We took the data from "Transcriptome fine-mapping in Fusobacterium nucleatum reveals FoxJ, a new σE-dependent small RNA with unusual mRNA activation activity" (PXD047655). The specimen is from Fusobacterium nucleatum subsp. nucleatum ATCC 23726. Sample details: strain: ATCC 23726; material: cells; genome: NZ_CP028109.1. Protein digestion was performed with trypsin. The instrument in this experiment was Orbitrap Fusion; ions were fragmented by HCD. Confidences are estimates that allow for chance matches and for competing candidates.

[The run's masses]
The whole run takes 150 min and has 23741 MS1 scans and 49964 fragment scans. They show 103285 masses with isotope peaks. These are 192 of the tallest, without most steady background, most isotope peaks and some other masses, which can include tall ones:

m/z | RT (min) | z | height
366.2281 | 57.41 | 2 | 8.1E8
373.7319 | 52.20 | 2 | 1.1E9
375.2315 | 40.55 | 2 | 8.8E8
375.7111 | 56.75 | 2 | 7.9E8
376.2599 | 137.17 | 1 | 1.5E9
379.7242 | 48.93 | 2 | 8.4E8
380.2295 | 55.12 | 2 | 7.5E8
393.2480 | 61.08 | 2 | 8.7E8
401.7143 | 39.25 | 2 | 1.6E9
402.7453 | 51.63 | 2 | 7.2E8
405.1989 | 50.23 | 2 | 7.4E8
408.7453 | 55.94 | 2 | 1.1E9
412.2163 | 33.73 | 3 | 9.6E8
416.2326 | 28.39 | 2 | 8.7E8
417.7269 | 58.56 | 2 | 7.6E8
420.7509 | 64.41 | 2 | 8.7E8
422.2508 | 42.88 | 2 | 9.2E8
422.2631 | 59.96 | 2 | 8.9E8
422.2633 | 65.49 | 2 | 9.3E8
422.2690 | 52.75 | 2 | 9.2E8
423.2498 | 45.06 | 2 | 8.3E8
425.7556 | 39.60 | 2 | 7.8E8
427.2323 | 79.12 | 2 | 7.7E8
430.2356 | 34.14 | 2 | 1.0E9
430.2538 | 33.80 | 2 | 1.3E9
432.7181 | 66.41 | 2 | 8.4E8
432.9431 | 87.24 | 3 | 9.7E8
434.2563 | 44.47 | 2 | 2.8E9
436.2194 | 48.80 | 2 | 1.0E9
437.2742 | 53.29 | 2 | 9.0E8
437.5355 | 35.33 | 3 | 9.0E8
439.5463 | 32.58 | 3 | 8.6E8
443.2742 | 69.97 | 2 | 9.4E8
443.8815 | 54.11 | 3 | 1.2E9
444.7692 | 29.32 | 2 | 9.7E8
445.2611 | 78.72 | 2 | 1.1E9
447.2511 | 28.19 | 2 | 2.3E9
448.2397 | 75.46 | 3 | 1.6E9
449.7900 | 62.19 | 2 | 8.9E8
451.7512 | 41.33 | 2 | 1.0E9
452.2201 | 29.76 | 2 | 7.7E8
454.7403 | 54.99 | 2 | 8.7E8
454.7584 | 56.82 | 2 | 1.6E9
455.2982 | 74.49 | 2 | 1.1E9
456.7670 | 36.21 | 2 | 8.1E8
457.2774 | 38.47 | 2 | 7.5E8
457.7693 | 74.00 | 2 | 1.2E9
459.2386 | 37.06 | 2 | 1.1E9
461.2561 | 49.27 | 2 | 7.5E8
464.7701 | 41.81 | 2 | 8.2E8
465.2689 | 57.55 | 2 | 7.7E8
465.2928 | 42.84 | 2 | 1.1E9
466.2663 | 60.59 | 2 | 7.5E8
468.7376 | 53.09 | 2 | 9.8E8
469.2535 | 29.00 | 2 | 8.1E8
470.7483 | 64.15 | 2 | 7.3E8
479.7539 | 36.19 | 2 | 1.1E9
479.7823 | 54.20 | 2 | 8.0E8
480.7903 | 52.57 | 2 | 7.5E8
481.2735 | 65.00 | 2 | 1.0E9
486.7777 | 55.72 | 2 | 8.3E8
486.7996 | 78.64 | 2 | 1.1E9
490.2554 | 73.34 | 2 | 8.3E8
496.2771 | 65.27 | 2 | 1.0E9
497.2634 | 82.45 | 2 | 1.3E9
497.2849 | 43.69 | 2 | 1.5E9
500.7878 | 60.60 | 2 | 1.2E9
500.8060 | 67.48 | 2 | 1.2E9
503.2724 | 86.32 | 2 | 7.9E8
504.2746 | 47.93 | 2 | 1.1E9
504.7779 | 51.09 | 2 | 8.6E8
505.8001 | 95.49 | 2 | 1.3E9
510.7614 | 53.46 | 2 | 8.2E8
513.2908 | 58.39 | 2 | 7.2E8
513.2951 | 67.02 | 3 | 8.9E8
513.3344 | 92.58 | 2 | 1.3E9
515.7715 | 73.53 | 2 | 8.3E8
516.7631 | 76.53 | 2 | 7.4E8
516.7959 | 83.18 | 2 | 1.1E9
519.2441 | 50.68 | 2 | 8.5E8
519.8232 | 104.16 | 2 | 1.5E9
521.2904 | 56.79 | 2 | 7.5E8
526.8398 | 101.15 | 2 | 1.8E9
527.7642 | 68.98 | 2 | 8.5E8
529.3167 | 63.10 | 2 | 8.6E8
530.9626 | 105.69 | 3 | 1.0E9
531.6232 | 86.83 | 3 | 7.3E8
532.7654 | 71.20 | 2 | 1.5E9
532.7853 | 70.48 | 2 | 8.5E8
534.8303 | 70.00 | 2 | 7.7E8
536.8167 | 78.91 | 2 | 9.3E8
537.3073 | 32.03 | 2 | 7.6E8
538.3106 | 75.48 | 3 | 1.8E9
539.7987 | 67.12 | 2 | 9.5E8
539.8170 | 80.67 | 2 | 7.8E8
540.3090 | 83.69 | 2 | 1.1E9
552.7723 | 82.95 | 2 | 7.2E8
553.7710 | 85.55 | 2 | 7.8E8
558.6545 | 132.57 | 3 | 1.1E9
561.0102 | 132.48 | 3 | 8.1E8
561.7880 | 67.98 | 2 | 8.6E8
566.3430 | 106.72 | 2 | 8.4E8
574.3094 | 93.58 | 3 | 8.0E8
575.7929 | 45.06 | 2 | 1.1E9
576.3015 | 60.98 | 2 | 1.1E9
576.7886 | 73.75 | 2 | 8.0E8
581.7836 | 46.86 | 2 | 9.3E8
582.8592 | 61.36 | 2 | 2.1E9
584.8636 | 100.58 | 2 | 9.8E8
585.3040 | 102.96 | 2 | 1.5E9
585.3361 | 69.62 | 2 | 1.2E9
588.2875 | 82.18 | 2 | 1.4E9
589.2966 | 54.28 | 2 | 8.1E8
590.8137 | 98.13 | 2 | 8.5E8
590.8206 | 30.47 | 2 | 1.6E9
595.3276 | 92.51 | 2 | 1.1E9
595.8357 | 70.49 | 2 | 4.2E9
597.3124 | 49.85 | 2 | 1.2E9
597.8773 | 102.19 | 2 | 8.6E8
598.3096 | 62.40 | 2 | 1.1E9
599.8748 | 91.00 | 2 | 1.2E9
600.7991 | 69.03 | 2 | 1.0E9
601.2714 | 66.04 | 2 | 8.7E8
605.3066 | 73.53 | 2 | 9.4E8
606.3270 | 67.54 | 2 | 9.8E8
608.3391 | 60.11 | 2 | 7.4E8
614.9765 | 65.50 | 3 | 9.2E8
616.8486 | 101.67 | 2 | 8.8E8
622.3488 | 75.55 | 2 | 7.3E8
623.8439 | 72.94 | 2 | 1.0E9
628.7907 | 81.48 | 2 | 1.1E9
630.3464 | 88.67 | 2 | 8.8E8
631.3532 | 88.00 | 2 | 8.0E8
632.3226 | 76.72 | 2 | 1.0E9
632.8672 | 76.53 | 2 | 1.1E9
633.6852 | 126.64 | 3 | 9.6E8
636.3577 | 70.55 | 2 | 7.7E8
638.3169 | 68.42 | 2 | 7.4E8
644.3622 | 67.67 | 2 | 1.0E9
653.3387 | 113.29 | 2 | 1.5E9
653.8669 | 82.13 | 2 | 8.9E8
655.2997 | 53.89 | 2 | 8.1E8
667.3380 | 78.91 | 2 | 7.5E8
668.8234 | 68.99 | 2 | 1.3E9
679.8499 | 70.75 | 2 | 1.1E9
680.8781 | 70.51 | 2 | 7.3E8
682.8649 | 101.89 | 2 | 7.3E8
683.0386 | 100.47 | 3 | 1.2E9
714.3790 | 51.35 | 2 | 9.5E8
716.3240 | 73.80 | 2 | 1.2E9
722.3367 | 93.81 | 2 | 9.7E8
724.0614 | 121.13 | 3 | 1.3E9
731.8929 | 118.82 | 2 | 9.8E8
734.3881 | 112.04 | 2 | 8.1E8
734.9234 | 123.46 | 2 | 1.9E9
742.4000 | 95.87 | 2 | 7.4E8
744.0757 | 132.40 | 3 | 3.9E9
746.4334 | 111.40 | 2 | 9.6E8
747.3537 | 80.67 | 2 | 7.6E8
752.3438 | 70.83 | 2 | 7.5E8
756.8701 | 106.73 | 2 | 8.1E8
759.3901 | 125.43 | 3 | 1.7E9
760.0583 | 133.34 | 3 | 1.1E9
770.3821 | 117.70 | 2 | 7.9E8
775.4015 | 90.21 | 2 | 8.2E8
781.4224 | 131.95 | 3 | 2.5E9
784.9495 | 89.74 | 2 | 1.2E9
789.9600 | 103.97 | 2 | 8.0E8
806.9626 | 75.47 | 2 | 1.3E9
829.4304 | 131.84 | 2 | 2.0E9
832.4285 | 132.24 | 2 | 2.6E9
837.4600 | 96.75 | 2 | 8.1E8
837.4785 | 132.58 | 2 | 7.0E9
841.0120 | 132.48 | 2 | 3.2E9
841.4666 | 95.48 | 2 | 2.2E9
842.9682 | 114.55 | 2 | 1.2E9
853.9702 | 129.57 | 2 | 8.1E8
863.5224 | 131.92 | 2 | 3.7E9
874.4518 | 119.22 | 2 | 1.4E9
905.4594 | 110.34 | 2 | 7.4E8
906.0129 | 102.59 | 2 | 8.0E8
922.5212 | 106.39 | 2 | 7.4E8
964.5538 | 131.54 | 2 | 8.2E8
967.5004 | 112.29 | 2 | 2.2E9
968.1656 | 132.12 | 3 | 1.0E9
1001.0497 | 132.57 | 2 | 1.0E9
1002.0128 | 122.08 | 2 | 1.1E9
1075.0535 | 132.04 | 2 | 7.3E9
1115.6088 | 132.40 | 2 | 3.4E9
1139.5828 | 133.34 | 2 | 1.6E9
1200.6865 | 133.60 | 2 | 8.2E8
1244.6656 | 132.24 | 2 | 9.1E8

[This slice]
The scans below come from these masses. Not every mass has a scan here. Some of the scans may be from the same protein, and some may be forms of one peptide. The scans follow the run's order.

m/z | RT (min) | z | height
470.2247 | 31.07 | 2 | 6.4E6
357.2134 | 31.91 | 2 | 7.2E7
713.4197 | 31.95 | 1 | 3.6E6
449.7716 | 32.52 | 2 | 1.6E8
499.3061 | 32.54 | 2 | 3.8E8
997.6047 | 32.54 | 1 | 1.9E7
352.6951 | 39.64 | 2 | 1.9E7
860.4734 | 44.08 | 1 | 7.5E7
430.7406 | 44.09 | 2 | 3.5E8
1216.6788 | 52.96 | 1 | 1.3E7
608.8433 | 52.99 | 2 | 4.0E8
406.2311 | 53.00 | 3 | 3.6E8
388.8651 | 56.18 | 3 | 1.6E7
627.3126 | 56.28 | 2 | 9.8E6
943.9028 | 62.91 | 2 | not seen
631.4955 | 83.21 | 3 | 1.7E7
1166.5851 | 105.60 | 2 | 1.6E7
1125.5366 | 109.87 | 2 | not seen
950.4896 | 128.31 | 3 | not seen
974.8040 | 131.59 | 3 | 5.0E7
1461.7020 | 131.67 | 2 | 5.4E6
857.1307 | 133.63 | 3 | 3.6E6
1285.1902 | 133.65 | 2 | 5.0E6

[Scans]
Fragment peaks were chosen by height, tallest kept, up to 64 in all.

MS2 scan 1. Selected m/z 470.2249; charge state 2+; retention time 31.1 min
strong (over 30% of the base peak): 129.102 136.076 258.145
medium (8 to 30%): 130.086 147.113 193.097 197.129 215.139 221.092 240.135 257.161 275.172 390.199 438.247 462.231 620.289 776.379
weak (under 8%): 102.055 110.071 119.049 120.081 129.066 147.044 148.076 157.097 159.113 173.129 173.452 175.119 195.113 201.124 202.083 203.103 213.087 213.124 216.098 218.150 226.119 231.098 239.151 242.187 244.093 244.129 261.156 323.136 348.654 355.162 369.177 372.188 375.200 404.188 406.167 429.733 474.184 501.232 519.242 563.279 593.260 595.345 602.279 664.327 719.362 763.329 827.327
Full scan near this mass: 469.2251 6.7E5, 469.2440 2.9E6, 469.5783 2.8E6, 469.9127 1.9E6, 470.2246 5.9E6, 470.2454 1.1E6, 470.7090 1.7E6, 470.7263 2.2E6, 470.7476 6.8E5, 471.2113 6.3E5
Peak annotations:
147.113 y(1) +K
275.172 y(2) +Q
390.199 y(3) +N[Deamidated]
519.242 y(4) +E
620.289 y(5) +T
719.362 y(6) +V
776.379 y(7) +G
221.092 b(2) +YG
129.102 y(1)-H2O
130.086 y(1)-NH3
257.161 y(2)-H2O
258.145 y(2)-NH3
372.188 y(3)-H2O
501.232 y(4)-H2O
602.279 y(5)-H2O
193.097 a(2)
157.097 int GV
173.129 int VT-CO
201.124 int VT
203.103 int TE-CO
213.087 int TE-H2O
216.098 int N[Deamidated]Q-CO
231.098 int TE
244.093 int N[Deamidated]Q
474.184 int TEN[Deamidated]Q
102.055 E immonium
136.076 Y immonium
Proposed peptides:
#1 YGVTEN[Deamidated]QK, 0.99
Source protein: Outer membrane protein transport protein, Ompp1/FadL/TodX family (HMPREF0397_0080, D5RA45)

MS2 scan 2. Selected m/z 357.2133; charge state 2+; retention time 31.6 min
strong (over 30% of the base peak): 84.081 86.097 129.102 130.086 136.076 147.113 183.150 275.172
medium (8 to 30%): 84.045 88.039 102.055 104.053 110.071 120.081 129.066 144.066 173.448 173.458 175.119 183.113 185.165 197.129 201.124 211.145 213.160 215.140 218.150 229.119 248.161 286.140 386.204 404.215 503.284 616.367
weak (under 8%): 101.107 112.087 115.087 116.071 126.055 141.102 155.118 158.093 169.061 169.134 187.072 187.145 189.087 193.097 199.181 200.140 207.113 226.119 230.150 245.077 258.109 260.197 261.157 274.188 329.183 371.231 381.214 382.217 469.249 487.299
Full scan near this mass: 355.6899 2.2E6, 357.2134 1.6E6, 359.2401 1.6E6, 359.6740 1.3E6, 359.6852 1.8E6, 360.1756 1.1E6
Peak annotations:
147.113 y(1) +K
218.150 y(2) +A
275.172 y(3) +G
404.215 y(4) +E
503.284 y(5) +V
616.367 y(6) +L
211.145 b(2) +PL
129.102 y(1)-H2O
130.086 y(1)-NH3
200.140 y(2)-H2O
201.124 y(2)-NH3
386.204 y(4)-H2O
183.150 a(2)
129.066 int GA
169.061 int EG-H2O
185.165 int LV-CO
187.072 int EG
213.160 int LV
229.119 int VE
258.109 int EGA
286.140 int VEG
84.045 E-H2O immonium
84.081 K-NH3 immonium
86.097 L/I immonium
101.107 K immonium
102.055 E immonium
Proposed peptides:
#1 PLVEGAK, 0.99
Source protein: Large ribosomal subunit protein bL21 (rplU, Q8REI5)

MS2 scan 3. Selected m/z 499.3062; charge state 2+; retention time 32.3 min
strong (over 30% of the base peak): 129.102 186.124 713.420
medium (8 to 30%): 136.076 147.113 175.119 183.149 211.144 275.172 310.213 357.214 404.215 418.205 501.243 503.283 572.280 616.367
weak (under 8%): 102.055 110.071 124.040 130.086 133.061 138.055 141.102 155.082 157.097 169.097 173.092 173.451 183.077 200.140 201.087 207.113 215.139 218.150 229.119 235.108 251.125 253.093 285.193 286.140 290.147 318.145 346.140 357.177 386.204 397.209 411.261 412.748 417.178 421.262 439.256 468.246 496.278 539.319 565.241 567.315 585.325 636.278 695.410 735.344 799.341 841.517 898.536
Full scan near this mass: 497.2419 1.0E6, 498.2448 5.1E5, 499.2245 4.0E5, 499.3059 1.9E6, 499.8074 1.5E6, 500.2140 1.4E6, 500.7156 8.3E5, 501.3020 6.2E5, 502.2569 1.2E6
Relative to scan 2, the neutral mass is about 284.19 Da heavier. Shared peaks include scan 2's y(1), y(2), y(3), y(4), y(5) and y(6).
Peak annotations:
147.113 y(1) +K
218.150 y(2) +A
275.172 y(3) +G
404.215 y(4) +E
503.283 y(5) +V
616.367 y(6) +L
713.420 y(7) +P
357.214 y(7)^2
841.517 y(8) +K
421.262 y(8)^2
898.536 y(9) +G
157.097 b(2) +VG
285.193 b(3) +K
130.086 y(1)-NH3
200.140 y(2)-H2O
386.204 y(4)-H2O
695.410 y(7)-H2O
412.748 y(8)-NH3^2
129.102 a(2)
183.149 int PL-CO
186.124 int GK
211.144 int PL
229.119 int VE
286.140 int VEG
310.213 int PLV
357.177 int VEGA
439.256 int PLVE
496.278 int PLVEG
567.315 int PLVEGA
102.055 E immonium
Proposed peptides:
#1 VGKPLVEGAK, 0.99
Source protein: Large ribosomal subunit protein bL21 (rplU, Q8REI5)

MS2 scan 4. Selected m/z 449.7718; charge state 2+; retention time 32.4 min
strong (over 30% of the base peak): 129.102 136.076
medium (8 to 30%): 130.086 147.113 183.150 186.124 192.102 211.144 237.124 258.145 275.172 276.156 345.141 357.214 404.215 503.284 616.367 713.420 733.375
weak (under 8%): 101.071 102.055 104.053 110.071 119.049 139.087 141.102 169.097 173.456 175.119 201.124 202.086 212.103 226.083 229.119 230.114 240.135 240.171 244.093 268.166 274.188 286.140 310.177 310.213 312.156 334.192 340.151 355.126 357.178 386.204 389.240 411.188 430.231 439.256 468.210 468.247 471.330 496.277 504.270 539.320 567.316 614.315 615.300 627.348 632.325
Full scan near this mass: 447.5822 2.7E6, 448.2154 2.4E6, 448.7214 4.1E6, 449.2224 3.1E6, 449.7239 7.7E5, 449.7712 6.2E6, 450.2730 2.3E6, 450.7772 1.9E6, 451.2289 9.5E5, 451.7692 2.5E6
Compared with scan 3, the neutral mass is about 99.07 Da lighter. The two peak together, so the shorter may have broken off the longer in the ion source. Recurring here: that scan's y(1), y(3), y(4), y(5), y(6), y(7) and y(7)^2. Moved by the same mass: that scan's b(3) to 186.124 (b(2) here).
Peak annotations:
147.113 y(1) +K
275.172 y(3) +GA
404.215 y(4) +E
503.284 y(5) +V
616.367 y(6) +L
713.420 y(7) +P
357.214 y(7)^2
186.124 b(2) +GK
129.102 y(1)-H2O
130.086 y(1)-NH3
201.124 y(2)-NH3
258.145 y(3)-NH3
386.204 y(4)-H2O
169.097 b(2)-NH3
286.140 int VEG
310.213 int PLV
357.178 int VEGA
439.256 int PLVE
496.277 int PLVEG
567.316 int PLVEGA
102.055 E immonium
Proposed peptides:
#1 GKPLVEGAK, 0.99
Source protein: Large ribosomal subunit protein bL21 (rplU, Q8REI5)

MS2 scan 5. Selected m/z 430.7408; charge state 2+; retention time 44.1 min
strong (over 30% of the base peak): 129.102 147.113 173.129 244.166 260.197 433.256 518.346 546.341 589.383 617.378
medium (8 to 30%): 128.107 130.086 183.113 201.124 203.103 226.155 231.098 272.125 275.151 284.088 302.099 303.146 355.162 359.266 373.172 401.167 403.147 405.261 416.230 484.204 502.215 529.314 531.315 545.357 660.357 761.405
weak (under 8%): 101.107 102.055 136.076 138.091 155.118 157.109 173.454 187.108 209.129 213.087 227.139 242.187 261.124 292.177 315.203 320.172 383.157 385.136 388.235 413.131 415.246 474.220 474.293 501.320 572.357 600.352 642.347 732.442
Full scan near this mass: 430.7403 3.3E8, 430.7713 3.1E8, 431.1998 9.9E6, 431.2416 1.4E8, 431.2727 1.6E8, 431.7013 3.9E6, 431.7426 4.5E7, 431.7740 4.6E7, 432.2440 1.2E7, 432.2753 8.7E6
Peak annotations:
147.113 y(1) +K
260.197 y(2) +L
359.266 y(3) +V
474.293 y(4) +D
531.315 y(5) +G
660.357 y(6) +E
761.405 y(7) +T
201.124 b(2) +VT
502.215 b(5) +EGD
129.102 y(1)-H2O
130.086 y(1)-NH3
242.187 y(2)-H2O
642.347 y(6)-H2O
183.113 b(2)-H2O
484.204 b(5)-H2O
173.129 a(2)
474.220 a(5)
272.125 int GDV
284.088 int EGD-H2O
302.099 int EGD
401.167 int EGDV
403.147 int TEGD
101.107 K immonium
102.055 E immonium
Proposed peptides:
#1 VTEGDVLK, 0.99
Source protein: Large ribosomal subunit protein bL21 (rplU, Q8REI5)
Probably mixed in: RYILAPK/2 at m/z 430.77, with y(2) 244.166, y(3) 315.203, b(2) 320.172, b(3) 433.256, b(4) 546.341, b(5) 617.378

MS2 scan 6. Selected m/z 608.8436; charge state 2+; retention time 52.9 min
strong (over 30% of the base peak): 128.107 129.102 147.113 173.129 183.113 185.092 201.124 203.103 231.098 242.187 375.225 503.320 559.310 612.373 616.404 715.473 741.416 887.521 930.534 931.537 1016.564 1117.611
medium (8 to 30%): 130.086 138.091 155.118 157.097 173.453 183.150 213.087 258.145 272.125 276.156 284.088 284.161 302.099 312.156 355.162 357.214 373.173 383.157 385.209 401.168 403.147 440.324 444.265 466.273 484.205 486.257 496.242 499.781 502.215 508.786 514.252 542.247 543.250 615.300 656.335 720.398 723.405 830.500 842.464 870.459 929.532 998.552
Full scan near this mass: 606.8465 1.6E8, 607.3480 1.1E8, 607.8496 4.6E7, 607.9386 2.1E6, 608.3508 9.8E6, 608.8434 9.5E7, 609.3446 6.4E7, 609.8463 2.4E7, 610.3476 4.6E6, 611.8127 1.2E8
Against scan 5, the neutral mass is about 356.21 Da heavier. The peaks in common include that scan's b(2), b(5) and y(1). Moved by the same mass: scan 5's y(2) to 616.404 (y(5) here), y(3) to 715.473 (y(6) here), y(4) to 830.500 (y(7) here), y(5) to 887.521 (y(8) here), y(6) to 1016.564 (y(9) here).
Peak annotations:
147.113 y(1) +K
276.156 y(2) +E
375.225 y(3) +V
503.320 y(4) +K
616.404 y(5) +L
715.473 y(6) +V
830.500 y(7) +D
887.521 y(8) +G
444.265 y(8)^2
1016.564 y(9) +E
508.786 y(9)^2
1117.611 y(10) +T
559.310 y(10)^2
201.124 b(2) +VT
502.215 b(5) +EGD
842.464 b(8) +VLK
129.102 y(1)-H2O
130.086 y(1)-NH3
258.145 y(2)-H2O
357.214 y(3)-H2O
998.552 y(9)-H2O
499.781 y(9)-H2O^2
183.113 b(2)-H2O
312.156 b(3)-H2O
484.205 b(5)-H2O
173.129 a(2)
203.103 int TE-CO
213.087 int TE-H2O
231.098 int TE
242.187 int LK
272.125 int GDV
284.088 int EGD-H2O
302.099 int EGD
385.209 int GDVL
401.168 int EGDV
403.147 int TEGD
440.324 int VLKV
Proposed peptides:
#1 VTEGDVLKVEK, 0.99
Source protein: Large ribosomal subunit protein bL21 (rplU, Q8REI5)

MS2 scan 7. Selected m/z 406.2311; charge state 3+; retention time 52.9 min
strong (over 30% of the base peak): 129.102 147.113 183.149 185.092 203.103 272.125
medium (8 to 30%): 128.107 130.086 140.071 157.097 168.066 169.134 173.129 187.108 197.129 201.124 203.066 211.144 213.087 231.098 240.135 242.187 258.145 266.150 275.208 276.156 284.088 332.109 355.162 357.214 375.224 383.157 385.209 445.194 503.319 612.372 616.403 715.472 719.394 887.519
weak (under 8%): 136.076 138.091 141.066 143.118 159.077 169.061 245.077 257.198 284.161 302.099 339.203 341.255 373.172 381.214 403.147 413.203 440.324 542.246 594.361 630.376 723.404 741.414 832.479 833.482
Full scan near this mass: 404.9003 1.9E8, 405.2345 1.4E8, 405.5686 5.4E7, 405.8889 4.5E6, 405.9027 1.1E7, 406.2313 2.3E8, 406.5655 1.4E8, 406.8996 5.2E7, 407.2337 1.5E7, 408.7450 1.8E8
Same neutral mass as scan 6, in a different charge state and at about the same time. The peaks in common include that scan's b(2), y(1), y(2), y(3), y(4), y(5), y(6) and y(8).
Peak annotations:
147.113 y(1) +K
276.156 y(2) +E
375.224 y(3) +V
503.319 y(4) +K
616.403 y(5) +L
715.472 y(6) +V
887.519 y(8) +GD
201.124 b(2) +VT
129.102 y(1)-H2O
130.086 y(1)-NH3
258.145 y(2)-H2O
357.214 y(3)-H2O
173.129 a(2)
272.125 int GDV
284.088 int EGD-H2O
302.099 int EGD
341.255 int VLK
385.209 int GDVL
403.147 int TEGD
440.324 int VLKV
Proposed peptides:
#1 VTEGDVLKVEK, 0.99
Source protein: Large ribosomal subunit protein bL21 (rplU, Q8REI5)
Probably mixed in: SPVPISDEIKK/3 at m/z 404.90, with b(2) 185.092, y(2) 275.208, b(3) 284.161, b(4) 381.214, y(6) 719.394, y(7) 832.479

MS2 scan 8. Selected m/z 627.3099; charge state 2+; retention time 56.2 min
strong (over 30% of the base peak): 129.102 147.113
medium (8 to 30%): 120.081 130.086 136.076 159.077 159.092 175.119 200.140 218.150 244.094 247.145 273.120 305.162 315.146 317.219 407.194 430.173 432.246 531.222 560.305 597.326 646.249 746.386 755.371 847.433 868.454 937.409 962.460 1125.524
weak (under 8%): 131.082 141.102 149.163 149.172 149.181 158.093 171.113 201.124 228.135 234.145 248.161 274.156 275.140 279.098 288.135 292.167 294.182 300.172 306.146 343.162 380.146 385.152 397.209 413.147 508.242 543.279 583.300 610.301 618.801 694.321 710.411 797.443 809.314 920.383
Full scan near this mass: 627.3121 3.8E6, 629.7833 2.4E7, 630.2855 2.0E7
Peak annotations:
147.113 y(1) +K
218.150 y(2) +A
317.219 y(3) +V
432.246 y(4) +D
560.305 y(5) +Q
746.386 y(6) +W
847.433 y(7) +T
962.460 y(8) +D
1125.524 y(9) +Y
292.167 b(2) +KY
407.194 b(3) +D
508.242 b(4) +T
694.321 b(5) +W
937.409 b(7) +QD
129.102 y(1)-H2O
130.086 y(1)-NH3
200.140 y(2)-H2O
201.124 y(2)-NH3
543.279 y(5)-NH3
274.156 b(2)-H2O
275.140 b(2)-NH3
920.383 b(7)-NH3
618.801 precursor-NH3^2
171.113 int VA
244.094 int QD
279.098 int YD
288.135 int TW
315.146 int WQ
343.162 int QDV
380.146 int YDT
430.173 int WQD
531.222 int DTWQ
136.076 Y immonium
159.092 W immonium
Proposed peptides:
#1 KYDTWQDVAK, 0.99
Source protein: Iron permease FTR1 family (HMPREF0397_0431, D5RB46)

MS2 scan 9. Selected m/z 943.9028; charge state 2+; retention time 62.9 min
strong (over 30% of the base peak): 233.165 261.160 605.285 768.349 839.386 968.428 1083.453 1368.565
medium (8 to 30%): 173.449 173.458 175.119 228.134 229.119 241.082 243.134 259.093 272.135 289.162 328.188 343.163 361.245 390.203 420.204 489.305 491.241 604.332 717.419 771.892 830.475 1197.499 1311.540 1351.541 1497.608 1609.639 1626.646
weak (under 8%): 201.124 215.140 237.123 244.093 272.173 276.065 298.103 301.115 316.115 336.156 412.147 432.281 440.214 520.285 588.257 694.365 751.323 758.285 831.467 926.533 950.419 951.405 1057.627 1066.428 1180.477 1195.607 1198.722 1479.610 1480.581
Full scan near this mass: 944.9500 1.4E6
Peak annotations:
175.119 y(1) +R
289.162 y(2) +N
420.204 y(3) +M
491.241 y(4) +A
605.285 y(5) +N
768.349 y(6) +Y
839.386 y(7) +A
968.428 y(8) +E
1083.453 y(9) +D
1197.499 y(10) +N
1311.540 y(11) +N
1368.565 y(12) +G
1497.608 y(13) +E
1626.646 y(14) +E
261.160 b(2) +FI
390.203 b(3) +E
272.135 y(2)-NH3
588.257 y(5)-NH3
751.323 y(6)-NH3
950.419 y(8)-H2O
951.405 y(8)-NH3
1066.428 y(9)-NH3
1180.477 y(10)-NH3
1351.541 y(12)-NH3
1480.581 y(13)-NH3
233.165 a(2)
215.140 int IE-CO
241.082 int EE-H2O
243.134 int IE
259.093 int EE
298.103 int EEG-H2O
301.115 int EGN
316.115 int EEG
Proposed peptides:
#1 FIEEGNNDEAYNAMNR, 0.99
Source protein: Iron permease FTR1 family (HMPREF0397_0431, D5RB46)

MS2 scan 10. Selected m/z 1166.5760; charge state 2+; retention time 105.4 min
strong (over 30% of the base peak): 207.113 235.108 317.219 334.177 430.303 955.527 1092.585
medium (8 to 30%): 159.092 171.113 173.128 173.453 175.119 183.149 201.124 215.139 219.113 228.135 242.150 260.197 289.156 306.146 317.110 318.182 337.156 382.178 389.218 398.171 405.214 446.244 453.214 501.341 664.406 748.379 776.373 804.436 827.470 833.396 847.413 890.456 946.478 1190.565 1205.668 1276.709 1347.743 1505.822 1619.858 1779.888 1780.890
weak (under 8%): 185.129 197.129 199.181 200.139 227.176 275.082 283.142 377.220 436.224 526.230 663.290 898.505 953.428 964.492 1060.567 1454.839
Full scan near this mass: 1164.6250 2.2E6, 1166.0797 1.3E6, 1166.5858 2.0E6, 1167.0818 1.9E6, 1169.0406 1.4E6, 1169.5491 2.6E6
Peak annotations: no assignments
Proposed peptides: unknown
Part of the spectrum fits: YAVAFC[Carbamidomethyl]NGTAALHGAYYALGLK/2 at m/z 1166.08, with b(2) 235.108, y(2) 260.197, y(3) 317.219, b(3) 334.177, b(4) 405.214, y(4) 430.303, y(5) 501.341, y(6) 664.406, y(7) 827.470, y(8) 898.505, y(9) 955.527, y(10) 1092.585, y(11) 1205.668, y(12) 1276.709, y(13) 1347.743, y(16) 1619.858, y(17) 1779.888

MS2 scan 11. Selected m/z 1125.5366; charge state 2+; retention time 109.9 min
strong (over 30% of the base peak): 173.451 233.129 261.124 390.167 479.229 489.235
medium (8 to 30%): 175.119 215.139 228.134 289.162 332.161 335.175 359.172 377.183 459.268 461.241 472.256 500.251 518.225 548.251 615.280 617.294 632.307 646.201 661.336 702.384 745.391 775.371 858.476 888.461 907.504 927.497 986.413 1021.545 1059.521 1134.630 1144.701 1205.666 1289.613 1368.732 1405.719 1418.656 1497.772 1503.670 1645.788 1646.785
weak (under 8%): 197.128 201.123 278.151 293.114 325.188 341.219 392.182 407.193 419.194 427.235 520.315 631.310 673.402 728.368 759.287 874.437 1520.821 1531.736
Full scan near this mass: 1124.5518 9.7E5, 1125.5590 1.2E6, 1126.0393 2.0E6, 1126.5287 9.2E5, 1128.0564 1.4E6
Peak annotations:
175.119 y(1) +R
459.268 y(5)
673.402 y(7) +TL
907.504 y(9) +SF
1021.545 y(10) +N
1134.630 y(11) +L
1205.666 y(12) +A
1368.732 y(13) +Y
1497.772 y(14) +E
Proposed peptides:
#1 TASYNDTEYALNSFTLGGGIR, 0.90
Source protein: Outer membrane protein transport protein, Ompp1/FadL/TodX family (HMPREF0397_0080, D5RA45)
Probably mixed in: AGFTLINLETEGQVSGNLDNR/2 at m/z 1124.57, with y(2) 289.162, b(4) 377.183, y(7) 775.371, y(8) 874.437, y(10) 1059.521, y(12) 1289.613, y(13) 1418.656, y(14) 1531.736, y(15) 1645.788

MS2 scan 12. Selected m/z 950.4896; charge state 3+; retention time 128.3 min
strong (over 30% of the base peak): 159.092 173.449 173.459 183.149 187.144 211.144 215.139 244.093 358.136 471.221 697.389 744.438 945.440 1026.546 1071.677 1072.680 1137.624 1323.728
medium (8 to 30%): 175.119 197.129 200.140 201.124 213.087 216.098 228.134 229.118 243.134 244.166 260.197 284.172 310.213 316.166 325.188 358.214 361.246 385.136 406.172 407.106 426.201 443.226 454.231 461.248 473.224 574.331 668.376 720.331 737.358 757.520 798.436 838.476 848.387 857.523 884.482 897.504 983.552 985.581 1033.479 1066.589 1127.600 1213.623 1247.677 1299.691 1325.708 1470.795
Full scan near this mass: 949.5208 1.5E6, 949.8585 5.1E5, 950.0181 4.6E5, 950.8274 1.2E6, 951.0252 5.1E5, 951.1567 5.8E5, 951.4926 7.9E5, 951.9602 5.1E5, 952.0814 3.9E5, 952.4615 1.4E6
Peak annotations: no assignments
Proposed peptides: none found

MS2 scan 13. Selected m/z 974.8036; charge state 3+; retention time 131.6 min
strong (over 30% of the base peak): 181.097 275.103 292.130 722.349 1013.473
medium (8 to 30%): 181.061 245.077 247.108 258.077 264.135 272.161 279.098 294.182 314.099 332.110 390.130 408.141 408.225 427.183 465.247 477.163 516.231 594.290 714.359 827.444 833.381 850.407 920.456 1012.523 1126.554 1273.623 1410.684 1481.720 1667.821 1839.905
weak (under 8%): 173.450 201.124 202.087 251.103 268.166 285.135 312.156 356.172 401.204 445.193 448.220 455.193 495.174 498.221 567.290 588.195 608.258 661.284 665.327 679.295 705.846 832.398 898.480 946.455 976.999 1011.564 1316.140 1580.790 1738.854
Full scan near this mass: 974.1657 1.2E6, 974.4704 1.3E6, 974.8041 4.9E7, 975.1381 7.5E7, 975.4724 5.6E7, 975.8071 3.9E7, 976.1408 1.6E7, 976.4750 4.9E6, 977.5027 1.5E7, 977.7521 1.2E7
Peak annotations:
294.182 y(2) +FK
408.225 y(3) +N
465.247 y(4) +G
594.290 y(5) +E
665.327 y(6) +A
722.349 y(7) +G
850.407 y(8) +Q
1013.473 y(9) +Y
1126.554 y(10) +I
1273.623 y(11) +F
1410.684 y(12) +H
705.846 y(12)^2
1481.720 y(13) +A
1580.790 y(14) +V
1667.821 y(15) +S
1738.854 y(16) +A
1839.905 y(17) +T
920.456 y(17)^2
976.999 y(18)^2 +I
1012.523 y(19)^2 +A
1316.140 y(24)^2
292.130 b(2) +YQ
455.193 b(3) +Y
448.220 y(4)-NH3
832.398 y(8)-H2O
833.381 y(8)-NH3
275.103 b(2)-NH3
264.135 a(2)
201.124 int SL
245.077 int DE
251.103 int YD-CO
272.161 int SLA
279.098 int YD
285.135 int HF
314.099 int DES-H2O
332.110 int DES
356.172 int AHF
390.130 int YDE-H2O
401.204 int ESLA
408.141 int YDE
445.193 int DESL
495.174 int YDES
Proposed peptides:
#1 YQYDESLAITASVAHFIYQGAEGNFK, 0.99
Source protein: Outer membrane protein transport protein, Ompp1/FadL/TodX family (HMPREF0397_0080, D5RA45)

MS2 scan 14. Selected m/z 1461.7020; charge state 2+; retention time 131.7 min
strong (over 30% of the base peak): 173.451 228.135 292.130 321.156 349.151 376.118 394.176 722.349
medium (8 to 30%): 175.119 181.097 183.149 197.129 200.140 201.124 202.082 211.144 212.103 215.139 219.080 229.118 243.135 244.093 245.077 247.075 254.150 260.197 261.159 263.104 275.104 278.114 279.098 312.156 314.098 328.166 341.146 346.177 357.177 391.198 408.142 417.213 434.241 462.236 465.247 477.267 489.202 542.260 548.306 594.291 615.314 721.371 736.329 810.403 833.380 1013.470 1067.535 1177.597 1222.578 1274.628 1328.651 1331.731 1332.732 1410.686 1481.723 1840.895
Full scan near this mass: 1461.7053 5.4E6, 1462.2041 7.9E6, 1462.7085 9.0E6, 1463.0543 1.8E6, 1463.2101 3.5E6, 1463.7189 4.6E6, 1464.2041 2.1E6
Same neutral mass as scan 13, at another charge and at about the same time. Shared peaks include that scan's b(2), y(4), y(5), y(7), y(9), y(12) and y(13).
Peak annotations:
465.247 y(4)
594.291 y(5) +E
722.349 y(7) +GA
1013.470 y(9) +YQ
1410.686 y(12) +HFI
1481.723 y(13) +A
292.130 b(2) +YQ
391.198 y(3)-NH3
833.380 y(8)-NH3
275.104 b(2)-NH3
349.151 int YQG
408.142 int YDE
462.236 int IYQG
Proposed peptides:
#1 YQYDESLAITASVAHFIYQGAEGNFK, 0.90
Source protein: Outer membrane protein transport protein, Ompp1/FadL/TodX family (HMPREF0397_0080, D5RA45)

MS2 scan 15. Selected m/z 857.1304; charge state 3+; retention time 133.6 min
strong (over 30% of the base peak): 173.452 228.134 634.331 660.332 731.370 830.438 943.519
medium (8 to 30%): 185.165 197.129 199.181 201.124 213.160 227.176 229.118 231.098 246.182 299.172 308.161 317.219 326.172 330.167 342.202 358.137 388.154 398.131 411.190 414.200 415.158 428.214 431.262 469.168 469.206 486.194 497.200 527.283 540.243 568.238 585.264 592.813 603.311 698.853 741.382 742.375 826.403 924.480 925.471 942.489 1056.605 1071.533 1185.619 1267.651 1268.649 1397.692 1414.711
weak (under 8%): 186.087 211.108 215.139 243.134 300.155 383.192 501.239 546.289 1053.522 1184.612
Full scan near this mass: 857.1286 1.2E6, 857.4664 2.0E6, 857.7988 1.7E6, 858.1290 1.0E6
Peak annotations:
246.182 y(2) +VK
317.219 y(3) +A
431.262 y(4) +N
546.289 y(5) +D
603.311 y(6) +G
660.332 y(7) +G
731.370 y(8) +A
830.438 y(9) +V
943.519 y(10) +L
1056.605 y(11) +L
228.134 b(2) +LN
299.172 b(3) +A
428.214 b(4) +E
527.283 b(5) +V
742.375 b(7) +NT
942.489 b(9) +TV
1071.533 b(10) +E
1184.612 b(11) +L
1414.711 b(13) +TE
211.108 b(2)-NH3
411.190 b(4)-NH3
826.403 b(8)-NH3
924.480 b(9)-H2O
925.471 b(9)-NH3
1053.522 b(10)-H2O
1267.651 b(12)-H2O
1268.649 b(12)-NH3
1397.692 b(13)-NH3
185.165 int VL-CO
186.087 int NA
197.129 int LT-H2O
199.181 int LL-CO
201.124 int TV
213.160 int VL
215.139 int LT
227.176 int LL
229.118 int EV
231.098 int TE
243.134 int EL
300.155 int AEV
330.167 int TVE
342.202 int VEL
358.137 int GDNA
414.200 int NAEV
1185.619 b(11) isotope
Proposed peptides:
#1 LNAEVNTTVELTEVLLVAGGDNAVK, 0.99
Source protein: Large ribosomal subunit protein bL21 (rplU, Q8REI5)

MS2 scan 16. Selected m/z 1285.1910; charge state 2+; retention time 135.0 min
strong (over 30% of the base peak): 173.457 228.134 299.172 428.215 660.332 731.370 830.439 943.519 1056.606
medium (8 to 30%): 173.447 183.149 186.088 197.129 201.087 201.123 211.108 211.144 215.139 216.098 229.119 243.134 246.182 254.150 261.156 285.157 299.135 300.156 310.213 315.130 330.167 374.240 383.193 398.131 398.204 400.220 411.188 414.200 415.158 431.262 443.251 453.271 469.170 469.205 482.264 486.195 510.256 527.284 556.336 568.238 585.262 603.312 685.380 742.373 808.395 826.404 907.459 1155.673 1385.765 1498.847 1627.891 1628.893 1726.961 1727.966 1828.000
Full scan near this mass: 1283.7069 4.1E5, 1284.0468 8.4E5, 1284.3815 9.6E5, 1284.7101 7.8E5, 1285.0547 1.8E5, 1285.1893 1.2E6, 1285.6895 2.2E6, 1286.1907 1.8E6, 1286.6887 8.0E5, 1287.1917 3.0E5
The same neutral mass as scan 15, at another charge. Shared peaks include scan 15's y(2), y(4), y(6), y(7), y(8), y(9), y(10) and y(11).
Peak annotations:
246.182 y(2) +VK
431.262 y(4) +NA
603.312 y(6) +GD
660.332 y(7) +G
731.370 y(8) +A
830.439 y(9) +V
943.519 y(10) +L
1056.606 y(11) +L
1155.673 y(12) +V
1385.765 y(14) +TE
1498.847 y(15) +L
1627.891 y(16) +E
1726.961 y(17) +V
1828.000 y(18) +T
228.134 b(2) +LN
299.172 b(3) +A
428.215 b(4) +E
527.284 b(5) +V
742.373 b(7) +NT
211.108 b(2)-NH3
411.188 b(4)-NH3
510.256 b(5)-NH3
400.220 a(4)
186.088 int NA
197.129 int LT-H2O
201.087 int AE
201.123 int TV
215.139 int LT
216.098 int NT
229.119 int EV
243.134 int EL
285.157 int NAV
300.156 int AEV
315.130 int NAE
330.167 int TVE
414.200 int NAEV
443.251 int TVEL
1628.893 y(16) isotope
1727.966 y(17) isotope
Proposed peptides:
#1 LNAEVNTTVELTEVLLVAGGDNAVK, 0.98
Source protein: Large ribosomal subunit protein bL21 (rplU, Q8REI5)

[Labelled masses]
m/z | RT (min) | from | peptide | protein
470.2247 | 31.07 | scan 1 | YGVTEN[Deamidated]QK | Outer membrane protein transport protein, Ompp1/FadL/TodX family (D5RA45)
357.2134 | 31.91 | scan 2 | PLVEGAK | rplU
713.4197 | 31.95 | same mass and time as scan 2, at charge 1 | PLVEGAK | rplU
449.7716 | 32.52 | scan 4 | GKPLVEGAK | rplU
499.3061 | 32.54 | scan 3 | VGKPLVEGAK | rplU
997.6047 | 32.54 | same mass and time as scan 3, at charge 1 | VGKPLVEGAK | rplU
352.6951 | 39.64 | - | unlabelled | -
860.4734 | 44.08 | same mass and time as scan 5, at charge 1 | VTEGDVLK | rplU
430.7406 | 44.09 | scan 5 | VTEGDVLK | rplU
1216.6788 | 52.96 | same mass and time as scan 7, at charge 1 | VTEGDVLKVEK | rplU
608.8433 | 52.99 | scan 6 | VTEGDVLKVEK | rplU
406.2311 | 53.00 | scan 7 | VTEGDVLKVEK | rplU
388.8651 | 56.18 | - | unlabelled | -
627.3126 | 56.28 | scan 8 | KYDTWQDVAK | Iron permease FTR1 family (D5RB46)
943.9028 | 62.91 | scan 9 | FIEEGNNDEAYNAMNR | Iron permease FTR1 family (D5RB46)
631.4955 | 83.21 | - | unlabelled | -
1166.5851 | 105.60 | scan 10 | unlabelled | -
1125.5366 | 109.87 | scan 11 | TASYNDTEYALNSFTLGGGIR | Outer membrane protein transport protein, Ompp1/FadL/TodX family (D5RA45)
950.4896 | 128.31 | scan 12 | unlabelled | -
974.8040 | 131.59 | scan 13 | YQYDESLAITASVAHFIYQGAEGNFK | Outer membrane protein transport protein, Ompp1/FadL/TodX family (D5RA45)
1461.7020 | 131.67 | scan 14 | YQYDESLAITASVAHFIYQGAEGNFK | Outer membrane protein transport protein, Ompp1/FadL/TodX family (D5RA45)
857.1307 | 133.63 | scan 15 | LNAEVNTTVELTEVLLVAGGDNAVK | rplU
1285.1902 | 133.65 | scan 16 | LNAEVNTTVELTEVLLVAGGDNAVK | rplU

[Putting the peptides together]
- Scans 1, 11, 13 and 14: 3 peptides of Outer membrane protein transport protein, Ompp1/FadL/TodX family (HMPREF0397_0080, D5RA45). These scans cover residues 411-457 and 460-467 of its 483 residues.
- Scans 2, 3, 4, 5, 6, 7, 15 and 16: 6 peptides of Large ribosomal subunit protein bL21 (rplU, Q8REI5). These scans cover residues 14-59 of its 104 residues.
- Scans 8 and 9: 2 peptides of Iron permease FTR1 family (HMPREF0397_0431, D5RB46). These scans cover residues 36-45 and 57-72 of its 443 residues.